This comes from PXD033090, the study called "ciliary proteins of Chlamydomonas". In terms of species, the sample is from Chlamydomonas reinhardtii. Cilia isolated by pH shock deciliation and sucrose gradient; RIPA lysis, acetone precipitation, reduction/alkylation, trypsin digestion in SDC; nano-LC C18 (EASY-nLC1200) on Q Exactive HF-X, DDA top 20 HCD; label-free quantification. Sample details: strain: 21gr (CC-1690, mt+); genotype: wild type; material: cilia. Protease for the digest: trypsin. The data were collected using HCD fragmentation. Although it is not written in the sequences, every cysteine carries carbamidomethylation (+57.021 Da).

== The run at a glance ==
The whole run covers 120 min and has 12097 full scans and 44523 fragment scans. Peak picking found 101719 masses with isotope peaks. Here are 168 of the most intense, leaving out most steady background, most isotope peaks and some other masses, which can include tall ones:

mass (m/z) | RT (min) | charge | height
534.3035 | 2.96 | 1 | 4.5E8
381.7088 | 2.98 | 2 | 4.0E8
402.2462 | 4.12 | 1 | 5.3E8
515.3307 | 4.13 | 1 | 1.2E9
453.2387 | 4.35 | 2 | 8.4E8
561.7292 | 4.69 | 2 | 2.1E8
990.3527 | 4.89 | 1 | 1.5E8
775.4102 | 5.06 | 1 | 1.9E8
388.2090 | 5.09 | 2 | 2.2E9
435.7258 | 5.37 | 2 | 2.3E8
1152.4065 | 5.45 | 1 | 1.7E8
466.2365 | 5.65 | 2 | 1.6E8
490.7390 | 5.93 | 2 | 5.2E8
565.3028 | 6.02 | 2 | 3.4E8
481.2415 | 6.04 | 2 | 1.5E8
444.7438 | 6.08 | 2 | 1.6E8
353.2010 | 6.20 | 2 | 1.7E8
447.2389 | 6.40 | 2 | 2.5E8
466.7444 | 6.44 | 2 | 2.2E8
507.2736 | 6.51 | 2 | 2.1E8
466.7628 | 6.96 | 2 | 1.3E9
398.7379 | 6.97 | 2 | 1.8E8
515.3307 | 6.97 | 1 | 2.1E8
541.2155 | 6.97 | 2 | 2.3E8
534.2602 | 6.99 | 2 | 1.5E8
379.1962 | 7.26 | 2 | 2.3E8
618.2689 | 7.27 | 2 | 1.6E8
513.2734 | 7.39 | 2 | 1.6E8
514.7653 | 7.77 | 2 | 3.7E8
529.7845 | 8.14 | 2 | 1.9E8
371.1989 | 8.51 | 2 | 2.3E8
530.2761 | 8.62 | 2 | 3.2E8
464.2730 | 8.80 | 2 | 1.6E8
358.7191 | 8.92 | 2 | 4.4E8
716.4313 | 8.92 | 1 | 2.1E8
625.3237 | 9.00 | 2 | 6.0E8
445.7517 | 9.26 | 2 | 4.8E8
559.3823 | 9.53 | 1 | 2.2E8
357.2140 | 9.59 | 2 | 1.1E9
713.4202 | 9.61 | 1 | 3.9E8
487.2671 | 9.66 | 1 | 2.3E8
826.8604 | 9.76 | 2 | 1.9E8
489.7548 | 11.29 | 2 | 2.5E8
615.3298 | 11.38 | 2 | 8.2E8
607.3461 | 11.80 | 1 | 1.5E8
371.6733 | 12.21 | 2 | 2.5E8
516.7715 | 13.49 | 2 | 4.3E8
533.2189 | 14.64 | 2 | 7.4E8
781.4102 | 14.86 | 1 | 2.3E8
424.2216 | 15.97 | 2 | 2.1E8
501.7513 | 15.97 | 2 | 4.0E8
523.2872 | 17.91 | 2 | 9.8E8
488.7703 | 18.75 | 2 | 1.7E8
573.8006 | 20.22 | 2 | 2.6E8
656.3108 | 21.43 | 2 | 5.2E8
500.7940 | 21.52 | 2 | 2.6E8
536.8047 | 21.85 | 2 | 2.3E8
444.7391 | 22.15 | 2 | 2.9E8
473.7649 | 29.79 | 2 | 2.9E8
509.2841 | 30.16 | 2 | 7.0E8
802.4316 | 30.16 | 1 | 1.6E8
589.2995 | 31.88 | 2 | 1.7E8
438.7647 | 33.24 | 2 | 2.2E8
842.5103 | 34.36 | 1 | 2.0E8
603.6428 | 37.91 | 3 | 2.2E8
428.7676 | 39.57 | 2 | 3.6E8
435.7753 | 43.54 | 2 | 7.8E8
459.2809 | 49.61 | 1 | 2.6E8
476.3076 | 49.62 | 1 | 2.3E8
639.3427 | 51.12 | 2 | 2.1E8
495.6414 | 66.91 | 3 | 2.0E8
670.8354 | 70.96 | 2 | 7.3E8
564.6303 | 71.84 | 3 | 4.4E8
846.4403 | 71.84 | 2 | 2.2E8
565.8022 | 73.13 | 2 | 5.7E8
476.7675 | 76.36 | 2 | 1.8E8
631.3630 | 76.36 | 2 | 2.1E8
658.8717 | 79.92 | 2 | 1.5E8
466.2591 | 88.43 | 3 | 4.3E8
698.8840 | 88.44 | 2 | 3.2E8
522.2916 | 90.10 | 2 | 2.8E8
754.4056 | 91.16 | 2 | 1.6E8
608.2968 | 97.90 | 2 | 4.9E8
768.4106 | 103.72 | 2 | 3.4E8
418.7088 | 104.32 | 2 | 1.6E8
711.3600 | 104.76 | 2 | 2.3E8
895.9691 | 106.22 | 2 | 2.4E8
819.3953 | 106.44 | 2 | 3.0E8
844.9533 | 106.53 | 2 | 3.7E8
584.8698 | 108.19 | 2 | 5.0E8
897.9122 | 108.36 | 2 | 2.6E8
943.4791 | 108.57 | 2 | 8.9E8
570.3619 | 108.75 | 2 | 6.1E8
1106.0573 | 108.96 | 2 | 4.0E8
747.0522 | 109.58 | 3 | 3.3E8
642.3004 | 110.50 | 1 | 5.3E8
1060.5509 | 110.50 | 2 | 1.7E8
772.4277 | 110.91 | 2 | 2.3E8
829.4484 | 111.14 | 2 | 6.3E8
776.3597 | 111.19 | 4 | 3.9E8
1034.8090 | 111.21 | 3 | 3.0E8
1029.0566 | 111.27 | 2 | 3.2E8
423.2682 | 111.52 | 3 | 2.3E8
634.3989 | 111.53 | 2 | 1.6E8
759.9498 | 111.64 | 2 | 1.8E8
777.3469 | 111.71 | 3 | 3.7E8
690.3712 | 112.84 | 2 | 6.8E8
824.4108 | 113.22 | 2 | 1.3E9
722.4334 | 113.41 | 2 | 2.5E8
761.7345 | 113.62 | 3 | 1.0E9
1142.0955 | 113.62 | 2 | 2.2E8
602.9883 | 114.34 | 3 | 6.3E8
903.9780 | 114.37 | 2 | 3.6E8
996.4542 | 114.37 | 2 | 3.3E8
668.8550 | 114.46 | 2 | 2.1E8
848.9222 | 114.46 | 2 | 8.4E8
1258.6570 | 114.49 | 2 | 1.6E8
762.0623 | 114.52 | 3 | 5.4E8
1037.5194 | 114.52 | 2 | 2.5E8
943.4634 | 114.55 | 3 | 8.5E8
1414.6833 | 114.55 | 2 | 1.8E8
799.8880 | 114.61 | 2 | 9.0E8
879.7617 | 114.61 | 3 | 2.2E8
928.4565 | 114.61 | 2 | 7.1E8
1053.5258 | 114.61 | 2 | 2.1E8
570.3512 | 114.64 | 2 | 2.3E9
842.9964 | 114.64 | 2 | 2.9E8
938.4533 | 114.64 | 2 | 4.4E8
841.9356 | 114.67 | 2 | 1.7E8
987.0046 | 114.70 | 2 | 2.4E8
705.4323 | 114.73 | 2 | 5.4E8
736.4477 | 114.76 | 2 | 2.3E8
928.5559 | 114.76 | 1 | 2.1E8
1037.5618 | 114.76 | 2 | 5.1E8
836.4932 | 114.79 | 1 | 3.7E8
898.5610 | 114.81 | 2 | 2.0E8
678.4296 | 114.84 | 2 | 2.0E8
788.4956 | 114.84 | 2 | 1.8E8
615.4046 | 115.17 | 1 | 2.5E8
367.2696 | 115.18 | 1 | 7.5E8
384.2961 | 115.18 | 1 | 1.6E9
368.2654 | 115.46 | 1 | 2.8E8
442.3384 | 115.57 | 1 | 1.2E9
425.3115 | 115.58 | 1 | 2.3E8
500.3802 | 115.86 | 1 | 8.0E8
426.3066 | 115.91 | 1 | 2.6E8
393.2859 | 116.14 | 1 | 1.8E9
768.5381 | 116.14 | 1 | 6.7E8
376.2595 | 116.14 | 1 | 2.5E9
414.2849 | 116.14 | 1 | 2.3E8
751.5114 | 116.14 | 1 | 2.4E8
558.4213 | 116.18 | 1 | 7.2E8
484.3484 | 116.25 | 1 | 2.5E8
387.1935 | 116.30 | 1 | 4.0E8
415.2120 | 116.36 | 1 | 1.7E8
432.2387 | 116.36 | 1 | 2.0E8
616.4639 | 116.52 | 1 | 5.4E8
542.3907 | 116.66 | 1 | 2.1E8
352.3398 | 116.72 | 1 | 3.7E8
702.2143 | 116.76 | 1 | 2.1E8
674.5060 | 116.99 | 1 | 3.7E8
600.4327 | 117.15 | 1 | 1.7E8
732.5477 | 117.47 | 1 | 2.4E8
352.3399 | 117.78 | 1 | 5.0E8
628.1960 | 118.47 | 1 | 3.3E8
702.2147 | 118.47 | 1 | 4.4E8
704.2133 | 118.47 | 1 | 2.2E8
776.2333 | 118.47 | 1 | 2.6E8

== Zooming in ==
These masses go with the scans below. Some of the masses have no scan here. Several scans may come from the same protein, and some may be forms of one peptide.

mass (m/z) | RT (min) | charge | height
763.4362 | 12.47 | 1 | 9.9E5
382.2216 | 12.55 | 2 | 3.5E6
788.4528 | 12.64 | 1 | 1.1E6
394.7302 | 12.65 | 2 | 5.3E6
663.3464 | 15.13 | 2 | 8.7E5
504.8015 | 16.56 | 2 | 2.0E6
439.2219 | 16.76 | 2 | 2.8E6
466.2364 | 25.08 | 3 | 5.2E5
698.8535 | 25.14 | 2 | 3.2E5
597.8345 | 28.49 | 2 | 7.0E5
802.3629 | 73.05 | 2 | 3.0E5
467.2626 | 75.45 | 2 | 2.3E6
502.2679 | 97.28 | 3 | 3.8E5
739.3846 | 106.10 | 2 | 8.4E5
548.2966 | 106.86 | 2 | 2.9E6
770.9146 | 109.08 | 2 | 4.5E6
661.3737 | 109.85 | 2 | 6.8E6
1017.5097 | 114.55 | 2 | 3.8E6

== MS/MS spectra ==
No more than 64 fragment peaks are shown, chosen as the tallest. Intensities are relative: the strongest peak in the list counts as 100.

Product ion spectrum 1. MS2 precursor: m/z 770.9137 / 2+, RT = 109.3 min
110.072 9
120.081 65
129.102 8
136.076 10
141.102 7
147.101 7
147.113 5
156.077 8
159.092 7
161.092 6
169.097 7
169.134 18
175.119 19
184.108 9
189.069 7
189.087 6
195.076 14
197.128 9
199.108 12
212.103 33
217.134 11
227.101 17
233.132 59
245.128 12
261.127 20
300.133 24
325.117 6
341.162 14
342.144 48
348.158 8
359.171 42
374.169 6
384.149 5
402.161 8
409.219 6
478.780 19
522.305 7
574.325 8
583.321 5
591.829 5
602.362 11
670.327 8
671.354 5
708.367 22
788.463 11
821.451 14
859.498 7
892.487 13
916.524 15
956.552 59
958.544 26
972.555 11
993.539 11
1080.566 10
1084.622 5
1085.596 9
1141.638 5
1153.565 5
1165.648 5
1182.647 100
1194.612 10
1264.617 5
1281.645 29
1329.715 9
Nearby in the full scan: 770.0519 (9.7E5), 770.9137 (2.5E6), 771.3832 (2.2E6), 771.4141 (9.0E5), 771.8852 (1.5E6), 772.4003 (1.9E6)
Possible sequences:
1) NPFPEPASVSVQLR [high]
Protein: Calponin-homology (CH) domain-containing protein (CHLRE_17g704300v5, A0A2K3CP55)
Peak annotations:
imm. F: 120.081
int PA-CO: 141.102
int PA: 169.097
y1: 175.119
a2: 184.108
b2-NH3: 195.076
int PE-CO: 199.108
b2: 212.103
int PF-CO: 217.134
int PE: 227.101
int PF: 245.128
b3-H2O: 341.162
b3-NH3: 342.144
b3: 359.171
int FPE: 374.169
y9++: 478.780
y11++: 591.829
y5: 602.362
y7: 788.463
y8: 859.498
y9: 956.552
y10: 1085.596
y11: 1182.647
y12: 1329.715

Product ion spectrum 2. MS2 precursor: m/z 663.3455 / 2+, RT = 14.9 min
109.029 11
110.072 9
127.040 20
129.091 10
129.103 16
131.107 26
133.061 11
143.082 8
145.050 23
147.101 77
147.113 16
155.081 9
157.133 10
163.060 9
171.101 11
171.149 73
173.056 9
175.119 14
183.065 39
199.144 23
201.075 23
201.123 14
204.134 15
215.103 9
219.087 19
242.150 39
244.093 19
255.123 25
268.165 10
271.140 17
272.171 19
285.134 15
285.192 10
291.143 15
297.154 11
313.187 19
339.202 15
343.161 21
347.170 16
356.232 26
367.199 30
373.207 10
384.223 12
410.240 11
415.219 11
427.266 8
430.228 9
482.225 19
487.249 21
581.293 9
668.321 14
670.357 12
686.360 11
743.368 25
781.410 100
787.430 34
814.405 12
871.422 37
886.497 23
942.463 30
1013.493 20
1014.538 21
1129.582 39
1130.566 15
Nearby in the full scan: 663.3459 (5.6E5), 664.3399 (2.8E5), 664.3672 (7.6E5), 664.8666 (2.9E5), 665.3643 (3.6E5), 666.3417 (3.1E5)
Possible sequences:
1) AGLAAAGAGGAAGGPEK [high]
Protein: Calponin-homology (CH) domain-containing protein (CHLRE_17g704300v5, A0A2K3CP55)
Peak annotations:
y1-H2O: 129.103
y1: 147.113
b3: 242.150
a4: 285.192
b4: 313.187
a5: 356.232
y3: 373.207
b5: 384.223
y4: 430.228
y5: 487.249
y9: 743.368
y10: 814.405
y11: 871.422
y12: 942.463
y13: 1013.493

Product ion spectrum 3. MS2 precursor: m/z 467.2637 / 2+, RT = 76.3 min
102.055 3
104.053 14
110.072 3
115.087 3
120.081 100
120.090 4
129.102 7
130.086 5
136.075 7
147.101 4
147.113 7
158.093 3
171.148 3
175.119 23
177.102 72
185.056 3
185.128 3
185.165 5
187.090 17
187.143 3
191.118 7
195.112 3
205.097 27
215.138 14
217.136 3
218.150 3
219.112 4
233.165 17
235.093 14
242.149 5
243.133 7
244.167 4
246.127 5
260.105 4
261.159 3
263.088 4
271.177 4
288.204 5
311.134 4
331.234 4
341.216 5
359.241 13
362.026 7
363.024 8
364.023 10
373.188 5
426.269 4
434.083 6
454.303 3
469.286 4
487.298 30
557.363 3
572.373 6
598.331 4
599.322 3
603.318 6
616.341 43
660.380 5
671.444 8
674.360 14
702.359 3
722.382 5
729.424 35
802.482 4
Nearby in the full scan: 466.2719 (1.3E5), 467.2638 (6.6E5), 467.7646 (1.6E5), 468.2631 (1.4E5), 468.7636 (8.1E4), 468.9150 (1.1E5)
Possible sequences:
1) GFLEQALR [high]
Protein: Calponin-homology (CH) domain-containing protein (CHLRE_17g704300v5, A0A2K3CP55)
Peak annotations:
imm. E: 102.055
imm. F: 120.081
y1-NH3: 158.093
y1: 175.119
a2: 177.102
int AL: 185.128
b2: 205.097
int LE-CO: 215.138
int FL-CO: 233.165
int LE: 243.133
int FL: 261.159
y2-NH3: 271.177
y2: 288.204
y3: 359.241
y4-H2O: 469.286
y4: 487.298
y5-H2O: 598.331
y5: 616.341
y6: 729.424

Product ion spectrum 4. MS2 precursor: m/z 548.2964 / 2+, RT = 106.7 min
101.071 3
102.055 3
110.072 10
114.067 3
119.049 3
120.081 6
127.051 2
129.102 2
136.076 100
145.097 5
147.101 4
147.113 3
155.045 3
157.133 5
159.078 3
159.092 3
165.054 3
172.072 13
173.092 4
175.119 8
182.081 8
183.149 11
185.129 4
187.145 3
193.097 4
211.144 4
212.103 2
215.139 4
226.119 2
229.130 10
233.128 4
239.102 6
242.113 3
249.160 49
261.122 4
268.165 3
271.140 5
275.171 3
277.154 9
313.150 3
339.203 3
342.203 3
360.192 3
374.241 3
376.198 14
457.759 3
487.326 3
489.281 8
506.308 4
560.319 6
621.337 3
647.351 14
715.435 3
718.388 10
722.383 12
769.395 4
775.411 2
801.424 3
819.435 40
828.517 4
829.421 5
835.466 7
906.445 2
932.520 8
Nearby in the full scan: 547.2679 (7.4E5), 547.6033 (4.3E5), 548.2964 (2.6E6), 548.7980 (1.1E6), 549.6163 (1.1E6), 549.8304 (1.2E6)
Possible sequences:
1) YPITDLAFR [high]
Protein: Putative sphingomylinase (SM, Q0ZAI8)
Peak annotations:
imm. F: 120.081
imm. Y: 136.076
y1: 175.119
a2: 233.128
b2: 261.122
y3-NH3: 376.198
y8-H2O++: 457.759
y4-NH3: 489.281
y4: 506.308
y5: 621.337
y6: 722.383
y7: 835.466
y8: 932.520

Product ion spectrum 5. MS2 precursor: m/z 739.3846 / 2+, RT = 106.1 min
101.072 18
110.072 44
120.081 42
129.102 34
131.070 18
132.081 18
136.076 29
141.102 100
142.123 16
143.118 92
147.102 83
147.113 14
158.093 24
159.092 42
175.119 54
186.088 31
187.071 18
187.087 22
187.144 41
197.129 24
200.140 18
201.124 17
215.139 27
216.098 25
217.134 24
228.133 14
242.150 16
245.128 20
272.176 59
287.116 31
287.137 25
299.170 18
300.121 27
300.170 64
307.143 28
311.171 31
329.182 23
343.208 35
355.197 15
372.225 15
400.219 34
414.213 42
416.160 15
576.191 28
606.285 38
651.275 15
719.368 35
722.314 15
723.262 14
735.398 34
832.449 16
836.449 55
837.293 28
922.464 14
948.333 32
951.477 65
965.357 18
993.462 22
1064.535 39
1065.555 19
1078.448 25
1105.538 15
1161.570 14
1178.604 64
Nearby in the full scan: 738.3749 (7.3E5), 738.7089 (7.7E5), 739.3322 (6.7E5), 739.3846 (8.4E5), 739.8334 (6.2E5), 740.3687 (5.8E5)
Possible sequences:
1) LWNLDTGSTTTLR [fairly high]
Protein: Flagellar associated protein (CHLRE_06g280350v5, A0A2K3DPK4)
Peak annotations:
y1-NH3: 158.093
imm. W: 159.092
y1: 175.119
a2: 272.176
b2: 300.170
y3-NH3: 372.225
b3: 414.213
y7: 735.398
y8: 836.449
y9: 951.477
y11-NH3: 1161.570
y11: 1178.604

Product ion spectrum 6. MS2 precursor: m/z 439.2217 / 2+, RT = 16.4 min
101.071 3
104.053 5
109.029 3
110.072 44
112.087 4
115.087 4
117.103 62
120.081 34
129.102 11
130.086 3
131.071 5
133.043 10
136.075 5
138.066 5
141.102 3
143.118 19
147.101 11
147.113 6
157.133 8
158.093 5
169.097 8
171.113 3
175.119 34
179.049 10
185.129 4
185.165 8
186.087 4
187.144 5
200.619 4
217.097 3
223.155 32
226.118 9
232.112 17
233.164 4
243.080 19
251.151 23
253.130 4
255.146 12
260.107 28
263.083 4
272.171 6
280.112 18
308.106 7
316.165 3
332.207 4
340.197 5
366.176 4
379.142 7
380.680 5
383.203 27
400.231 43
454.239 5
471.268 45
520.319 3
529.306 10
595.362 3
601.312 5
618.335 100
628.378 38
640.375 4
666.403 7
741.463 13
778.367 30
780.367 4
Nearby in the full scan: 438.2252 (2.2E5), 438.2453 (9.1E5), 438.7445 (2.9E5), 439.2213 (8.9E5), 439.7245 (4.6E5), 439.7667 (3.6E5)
Possible sequences:
1) VCFAPQR [high]
Protein: Calponin-homology (CH) domain-containing protein (CHLRE_17g704300v5, A0A2K3CP55)
Peak annotations:
imm. Q: 101.071
imm. R-NH3: 112.087
imm. F: 120.081
imm. C(cam): 133.043
int AP-CO: 141.102
y1-NH3: 158.093
int AP: 169.097
y1: 175.119
int PQ: 226.118
a2: 232.112
b2: 260.107
int CF-CO: 280.112
int CF: 308.106
int FAP: 316.165
int CFA: 379.142
y3-NH3: 383.203
y3: 400.231
y4-NH3: 454.239
y4: 471.268
y5-NH3: 601.312
y5: 618.335
y6: 778.367

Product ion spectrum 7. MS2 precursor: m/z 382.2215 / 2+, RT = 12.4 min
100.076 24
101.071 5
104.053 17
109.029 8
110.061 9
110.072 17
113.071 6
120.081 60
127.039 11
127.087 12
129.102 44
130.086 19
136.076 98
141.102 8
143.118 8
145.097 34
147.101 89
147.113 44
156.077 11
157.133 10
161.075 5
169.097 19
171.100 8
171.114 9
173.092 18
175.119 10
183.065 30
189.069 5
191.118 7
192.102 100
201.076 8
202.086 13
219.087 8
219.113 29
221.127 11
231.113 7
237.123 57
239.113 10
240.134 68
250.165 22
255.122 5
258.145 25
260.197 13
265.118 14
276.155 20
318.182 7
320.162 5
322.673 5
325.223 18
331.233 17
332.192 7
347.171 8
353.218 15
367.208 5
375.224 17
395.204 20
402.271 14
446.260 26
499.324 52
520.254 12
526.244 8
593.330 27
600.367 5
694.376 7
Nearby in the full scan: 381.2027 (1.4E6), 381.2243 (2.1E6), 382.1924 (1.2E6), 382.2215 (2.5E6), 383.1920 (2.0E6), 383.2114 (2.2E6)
Possible sequences:
1) YTPAALK [high]
Protein: Calponin-homology (CH) domain-containing protein (CHLRE_17g704300v5, A0A2K3CP55)
Peak annotations:
y1-H2O: 129.102
y1-NH3: 130.086
imm. Y: 136.076
y1: 147.113
a2: 237.123
int PAA: 240.134
y5++: 250.165
y2: 260.197
b2: 265.118
y3: 331.233
int PAAL: 353.218
y4: 402.271
y5: 499.324
y6: 600.367

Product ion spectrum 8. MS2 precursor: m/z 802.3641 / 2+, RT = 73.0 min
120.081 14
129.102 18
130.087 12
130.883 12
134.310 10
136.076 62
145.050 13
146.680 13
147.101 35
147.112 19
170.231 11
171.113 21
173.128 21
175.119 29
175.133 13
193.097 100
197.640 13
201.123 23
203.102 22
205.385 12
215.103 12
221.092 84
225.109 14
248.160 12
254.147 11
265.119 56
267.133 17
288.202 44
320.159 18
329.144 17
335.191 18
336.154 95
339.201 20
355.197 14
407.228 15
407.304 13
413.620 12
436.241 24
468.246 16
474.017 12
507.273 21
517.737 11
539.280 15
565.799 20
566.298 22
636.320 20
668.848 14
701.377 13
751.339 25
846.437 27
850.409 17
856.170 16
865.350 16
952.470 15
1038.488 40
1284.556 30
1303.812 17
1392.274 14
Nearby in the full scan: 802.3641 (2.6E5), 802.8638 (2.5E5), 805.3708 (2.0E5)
Possible sequences:
1) GYVDMSTVDEATSTK [high]
Protein: Uncharacterized protein (CHLRE_11g467617v5, A0A2K3D7G8)
Peak annotations:
y1-H2O: 129.102
y1-NH3: 130.087
imm. Y: 136.076
y1: 147.112
a2: 193.097
b2: 221.092
y2: 248.160
b3: 320.159
y3: 335.191
y4: 436.241
y5: 507.273
y6: 636.320
y7: 751.339
y8: 850.409
y10: 1038.488
y12: 1284.556

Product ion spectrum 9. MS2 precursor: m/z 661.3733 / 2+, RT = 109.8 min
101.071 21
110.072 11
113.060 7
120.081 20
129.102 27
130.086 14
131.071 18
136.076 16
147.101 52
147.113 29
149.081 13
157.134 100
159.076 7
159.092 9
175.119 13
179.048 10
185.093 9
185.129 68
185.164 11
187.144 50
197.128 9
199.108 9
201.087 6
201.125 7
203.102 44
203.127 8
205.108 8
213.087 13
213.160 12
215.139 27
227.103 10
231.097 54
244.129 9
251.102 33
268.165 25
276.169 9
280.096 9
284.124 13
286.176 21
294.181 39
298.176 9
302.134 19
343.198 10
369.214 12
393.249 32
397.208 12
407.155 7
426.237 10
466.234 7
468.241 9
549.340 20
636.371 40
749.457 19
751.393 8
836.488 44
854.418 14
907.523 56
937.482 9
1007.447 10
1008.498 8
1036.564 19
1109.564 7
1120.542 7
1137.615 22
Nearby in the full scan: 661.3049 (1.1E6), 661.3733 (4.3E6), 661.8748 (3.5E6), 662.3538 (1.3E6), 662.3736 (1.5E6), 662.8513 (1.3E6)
Possible sequences:
1) ALTEASLSGVVFK [high]
Protein: Calponin-homology (CH) domain-containing protein (CHLRE_17g704300v5, A0A2K3CP55)
Peak annotations:
imm. F: 120.081
y1-H2O: 129.102
y1-NH3: 130.086
y1: 147.113
a2: 157.134
int AS: 159.076
b2: 185.129
int LT-CO: 187.144
int LT-H2O: 197.128
int EA: 201.087
int SL: 201.125
int TE-CO: 203.102
int TE-H2O: 213.087
int LT: 215.139
int TE: 231.097
int SGV: 244.129
b3-H2O: 268.165
y2-H2O: 276.169
int TEA-H2O: 284.124
b3: 286.176
y2: 294.181
int TEA: 302.134
int SGVV: 343.198
y3: 393.249
b4-H2O: 397.208
b5-H2O: 468.241
y5: 549.340
y6: 636.371
y7: 749.457
y8: 836.488
y9: 907.523
y10: 1036.564
y11: 1137.615

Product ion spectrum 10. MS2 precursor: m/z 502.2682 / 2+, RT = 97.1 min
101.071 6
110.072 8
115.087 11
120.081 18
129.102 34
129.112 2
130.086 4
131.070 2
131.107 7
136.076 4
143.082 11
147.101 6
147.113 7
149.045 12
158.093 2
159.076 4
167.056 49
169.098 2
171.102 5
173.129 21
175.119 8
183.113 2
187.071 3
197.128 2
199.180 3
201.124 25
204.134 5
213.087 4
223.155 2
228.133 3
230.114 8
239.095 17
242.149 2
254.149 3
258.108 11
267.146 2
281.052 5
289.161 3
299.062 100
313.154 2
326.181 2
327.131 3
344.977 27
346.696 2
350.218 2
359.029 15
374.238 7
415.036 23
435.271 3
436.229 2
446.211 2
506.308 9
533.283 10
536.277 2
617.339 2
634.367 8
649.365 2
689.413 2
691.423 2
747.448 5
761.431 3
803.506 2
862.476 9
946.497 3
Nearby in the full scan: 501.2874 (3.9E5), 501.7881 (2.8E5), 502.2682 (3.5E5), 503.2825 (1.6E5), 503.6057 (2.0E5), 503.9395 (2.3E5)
Possible sequences: none found

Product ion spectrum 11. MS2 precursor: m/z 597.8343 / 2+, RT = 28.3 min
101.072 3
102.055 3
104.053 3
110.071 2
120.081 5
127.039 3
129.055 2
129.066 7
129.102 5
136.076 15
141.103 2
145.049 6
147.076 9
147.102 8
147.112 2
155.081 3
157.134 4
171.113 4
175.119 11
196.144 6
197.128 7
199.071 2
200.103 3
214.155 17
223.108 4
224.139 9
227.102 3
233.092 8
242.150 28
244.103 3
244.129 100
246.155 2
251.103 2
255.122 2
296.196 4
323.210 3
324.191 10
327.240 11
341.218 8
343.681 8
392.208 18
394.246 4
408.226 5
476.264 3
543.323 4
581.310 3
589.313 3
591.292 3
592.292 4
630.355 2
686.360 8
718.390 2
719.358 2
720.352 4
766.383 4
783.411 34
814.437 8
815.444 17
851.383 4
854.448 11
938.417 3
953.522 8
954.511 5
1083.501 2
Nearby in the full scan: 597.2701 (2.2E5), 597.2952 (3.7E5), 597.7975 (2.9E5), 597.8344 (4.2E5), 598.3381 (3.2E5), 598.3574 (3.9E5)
Possible sequences:
1) QLVAPPGGAAASR [high]
Protein: Flagellar associated protein (CHLRE_06g280350v5, A0A2K3DPK4)
Peak annotations:
a1: 101.072
y1: 175.119
int GAA: 200.103
a2: 214.155
b2-H2O: 224.139
b2: 242.150
b3-H2O: 323.210
b3-NH3: 324.191
b3: 341.218
y8++: 343.681
y9++: 392.208
b4-H2O: 394.246
y8: 686.360
y9-NH3: 766.383
y9: 783.411
y10: 854.448
y11: 953.522

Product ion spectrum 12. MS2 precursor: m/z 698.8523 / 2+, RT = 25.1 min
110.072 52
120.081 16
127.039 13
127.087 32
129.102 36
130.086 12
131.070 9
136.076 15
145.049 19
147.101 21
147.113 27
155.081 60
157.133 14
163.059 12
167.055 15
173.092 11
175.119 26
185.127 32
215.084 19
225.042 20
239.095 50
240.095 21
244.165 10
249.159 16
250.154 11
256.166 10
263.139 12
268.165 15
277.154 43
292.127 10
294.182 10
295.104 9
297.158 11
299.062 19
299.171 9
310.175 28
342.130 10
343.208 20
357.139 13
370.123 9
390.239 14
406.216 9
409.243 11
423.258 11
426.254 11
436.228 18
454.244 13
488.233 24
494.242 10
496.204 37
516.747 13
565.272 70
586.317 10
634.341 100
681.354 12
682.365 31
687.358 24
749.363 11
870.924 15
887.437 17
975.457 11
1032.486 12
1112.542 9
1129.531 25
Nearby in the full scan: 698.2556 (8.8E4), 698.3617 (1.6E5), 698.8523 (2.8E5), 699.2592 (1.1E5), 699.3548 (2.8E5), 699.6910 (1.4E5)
Possible sequences:
1) GPLPGPEDPGHPAR [high]
Protein: Putative sphingomylinase (SM, Q0ZAI8)
Peak annotations:
imm. H: 110.072
a2: 127.087
b2: 155.081
y1: 175.119
b3-H2O: 250.154
b3: 268.165
int PED: 342.130
y3: 343.208
y9++: 488.233
int PGPED: 496.204
y10++: 516.747
y11++: 565.272
y6: 634.341
y7: 749.363
y9: 975.457
y10: 1032.486
y11: 1129.531

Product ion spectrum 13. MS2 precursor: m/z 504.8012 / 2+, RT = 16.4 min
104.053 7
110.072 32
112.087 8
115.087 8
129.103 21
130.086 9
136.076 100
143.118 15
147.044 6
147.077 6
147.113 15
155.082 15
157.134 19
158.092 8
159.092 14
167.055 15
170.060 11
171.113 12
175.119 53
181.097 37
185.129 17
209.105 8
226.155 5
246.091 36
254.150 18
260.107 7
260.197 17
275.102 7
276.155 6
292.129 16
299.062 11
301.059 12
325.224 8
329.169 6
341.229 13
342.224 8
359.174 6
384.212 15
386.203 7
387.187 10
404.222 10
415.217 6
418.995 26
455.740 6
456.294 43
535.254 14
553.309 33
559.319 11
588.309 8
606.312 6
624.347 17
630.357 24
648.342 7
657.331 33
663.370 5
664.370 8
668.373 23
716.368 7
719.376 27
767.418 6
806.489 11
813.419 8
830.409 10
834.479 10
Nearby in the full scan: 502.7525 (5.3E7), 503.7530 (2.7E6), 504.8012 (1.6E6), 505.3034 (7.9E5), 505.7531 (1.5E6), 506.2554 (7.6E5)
Possible sequences:
1) LARPDAPLR [high]
Protein: Calponin-homology (CH) domain-containing protein (CHLRE_17g704300v5, A0A2K3CP55)
Peak annotations:
imm. R-NH3: 112.087
a2: 157.134
y1-NH3: 158.092
y1: 175.119
b2: 185.129
b3: 341.229
y4: 456.294
b5: 553.309
b6: 624.347
y6: 668.373
a8: 806.489
b8: 834.479

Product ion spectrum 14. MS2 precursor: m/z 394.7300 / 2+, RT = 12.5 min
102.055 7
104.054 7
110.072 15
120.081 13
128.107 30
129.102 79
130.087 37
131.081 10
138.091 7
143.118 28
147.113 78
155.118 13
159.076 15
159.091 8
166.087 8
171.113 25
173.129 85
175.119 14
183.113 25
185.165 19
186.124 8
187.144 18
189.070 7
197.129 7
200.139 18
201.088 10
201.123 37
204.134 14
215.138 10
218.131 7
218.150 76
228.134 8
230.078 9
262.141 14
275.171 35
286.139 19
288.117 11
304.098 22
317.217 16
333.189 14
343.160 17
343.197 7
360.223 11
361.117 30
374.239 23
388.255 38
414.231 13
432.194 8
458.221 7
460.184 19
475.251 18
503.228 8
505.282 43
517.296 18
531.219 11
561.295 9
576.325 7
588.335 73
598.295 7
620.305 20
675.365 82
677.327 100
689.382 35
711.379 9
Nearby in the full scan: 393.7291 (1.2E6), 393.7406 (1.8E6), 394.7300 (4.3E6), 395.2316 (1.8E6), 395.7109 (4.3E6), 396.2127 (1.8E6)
Possible sequences:
1) LSAELGAK [high]
Protein: Calponin-homology (CH) domain-containing protein (CHLRE_17g704300v5, A0A2K3CP55)
Peak annotations:
imm. E: 102.055
y1-H2O: 129.102
y1-NH3: 130.087
y1: 147.113
a2: 173.129
b2-H2O: 183.113
y2-H2O: 200.139
b2: 201.123
y2: 218.150
y3: 275.171
int SAE: 288.117
y4: 388.255
y5: 517.296
y6: 588.335
y7: 675.365
Looks chimeric with: LGDMGVAK (2+, m/z 395.71): b2 171.113, b3 286.139, y3 317.217, y4 374.239, y5 505.282, y6 620.305, y7 677.327

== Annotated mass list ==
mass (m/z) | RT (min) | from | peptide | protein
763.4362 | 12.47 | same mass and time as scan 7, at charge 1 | YTPAALK | Calponin-homology (CH) domain-containing protein (A0A2K3CP55)
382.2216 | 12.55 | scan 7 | YTPAALK | Calponin-homology (CH) domain-containing protein (A0A2K3CP55)
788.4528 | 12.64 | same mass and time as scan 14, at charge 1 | LSAELGAK | Calponin-homology (CH) domain-containing protein (A0A2K3CP55)
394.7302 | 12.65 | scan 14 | LSAELGAK | Calponin-homology (CH) domain-containing protein (A0A2K3CP55)
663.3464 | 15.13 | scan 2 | AGLAAAGAGGAAGGPEK | Calponin-homology (CH) domain-containing protein (A0A2K3CP55)
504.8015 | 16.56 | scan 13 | LARPDAPLR | Calponin-homology (CH) domain-containing protein (A0A2K3CP55)
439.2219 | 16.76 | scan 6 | VCFAPQR | Calponin-homology (CH) domain-containing protein (A0A2K3CP55)
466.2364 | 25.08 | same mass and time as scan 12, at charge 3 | GPLPGPEDPGHPAR | Putative sphingomylinase (Q0ZAI8)
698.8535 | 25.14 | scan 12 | GPLPGPEDPGHPAR | Putative sphingomylinase (Q0ZAI8)
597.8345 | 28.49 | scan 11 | QLVAPPGGAAASR | Flagellar associated protein (A0A2K3DPK4)
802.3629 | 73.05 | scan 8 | GYVDMSTVDEATSTK | Uncharacterized protein (A0A2K3D7G8)
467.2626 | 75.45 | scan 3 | GFLEQALR | Calponin-homology (CH) domain-containing protein (A0A2K3CP55)
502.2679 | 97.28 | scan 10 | unknown | -
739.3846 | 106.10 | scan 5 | LWNLDTGSTTTLR | Flagellar associated protein (A0A2K3DPK4)
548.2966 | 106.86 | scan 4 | YPITDLAFR | Putative sphingomylinase (Q0ZAI8)
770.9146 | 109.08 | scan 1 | NPFPEPASVSVQLR | Calponin-homology (CH) domain-containing protein (A0A2K3CP55)
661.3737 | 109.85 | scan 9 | ALTEASLSGVVFK | Calponin-homology (CH) domain-containing protein (A0A2K3CP55)
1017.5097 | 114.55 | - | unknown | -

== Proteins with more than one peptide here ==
- Scans 1, 2, 3, 6, 7, 9, 13 and 14: 8 peptides of Calponin-homology (CH) domain-containing protein (CHLRE_17g704300v5, A0A2K3CP55). These scans cover residues 2515-2528, 2615-2621, 2649-2661, 2702-2709, 2720-2728, 2731-2737, 2888-2895 and 2916-2932 of its 2939 residues.
- Scans 4 and 12: 2 peptides of Putative sphingomylinase (SM, Q0ZAI8). These scans cover residues 86-94 and 384-397 of its 530 residues.
- Scans 5 and 11: 2 peptides of Flagellar associated protein (CHLRE_06g280350v5, A0A2K3DPK4). These scans cover residues 336-348 and 486-498 of its 886 residues.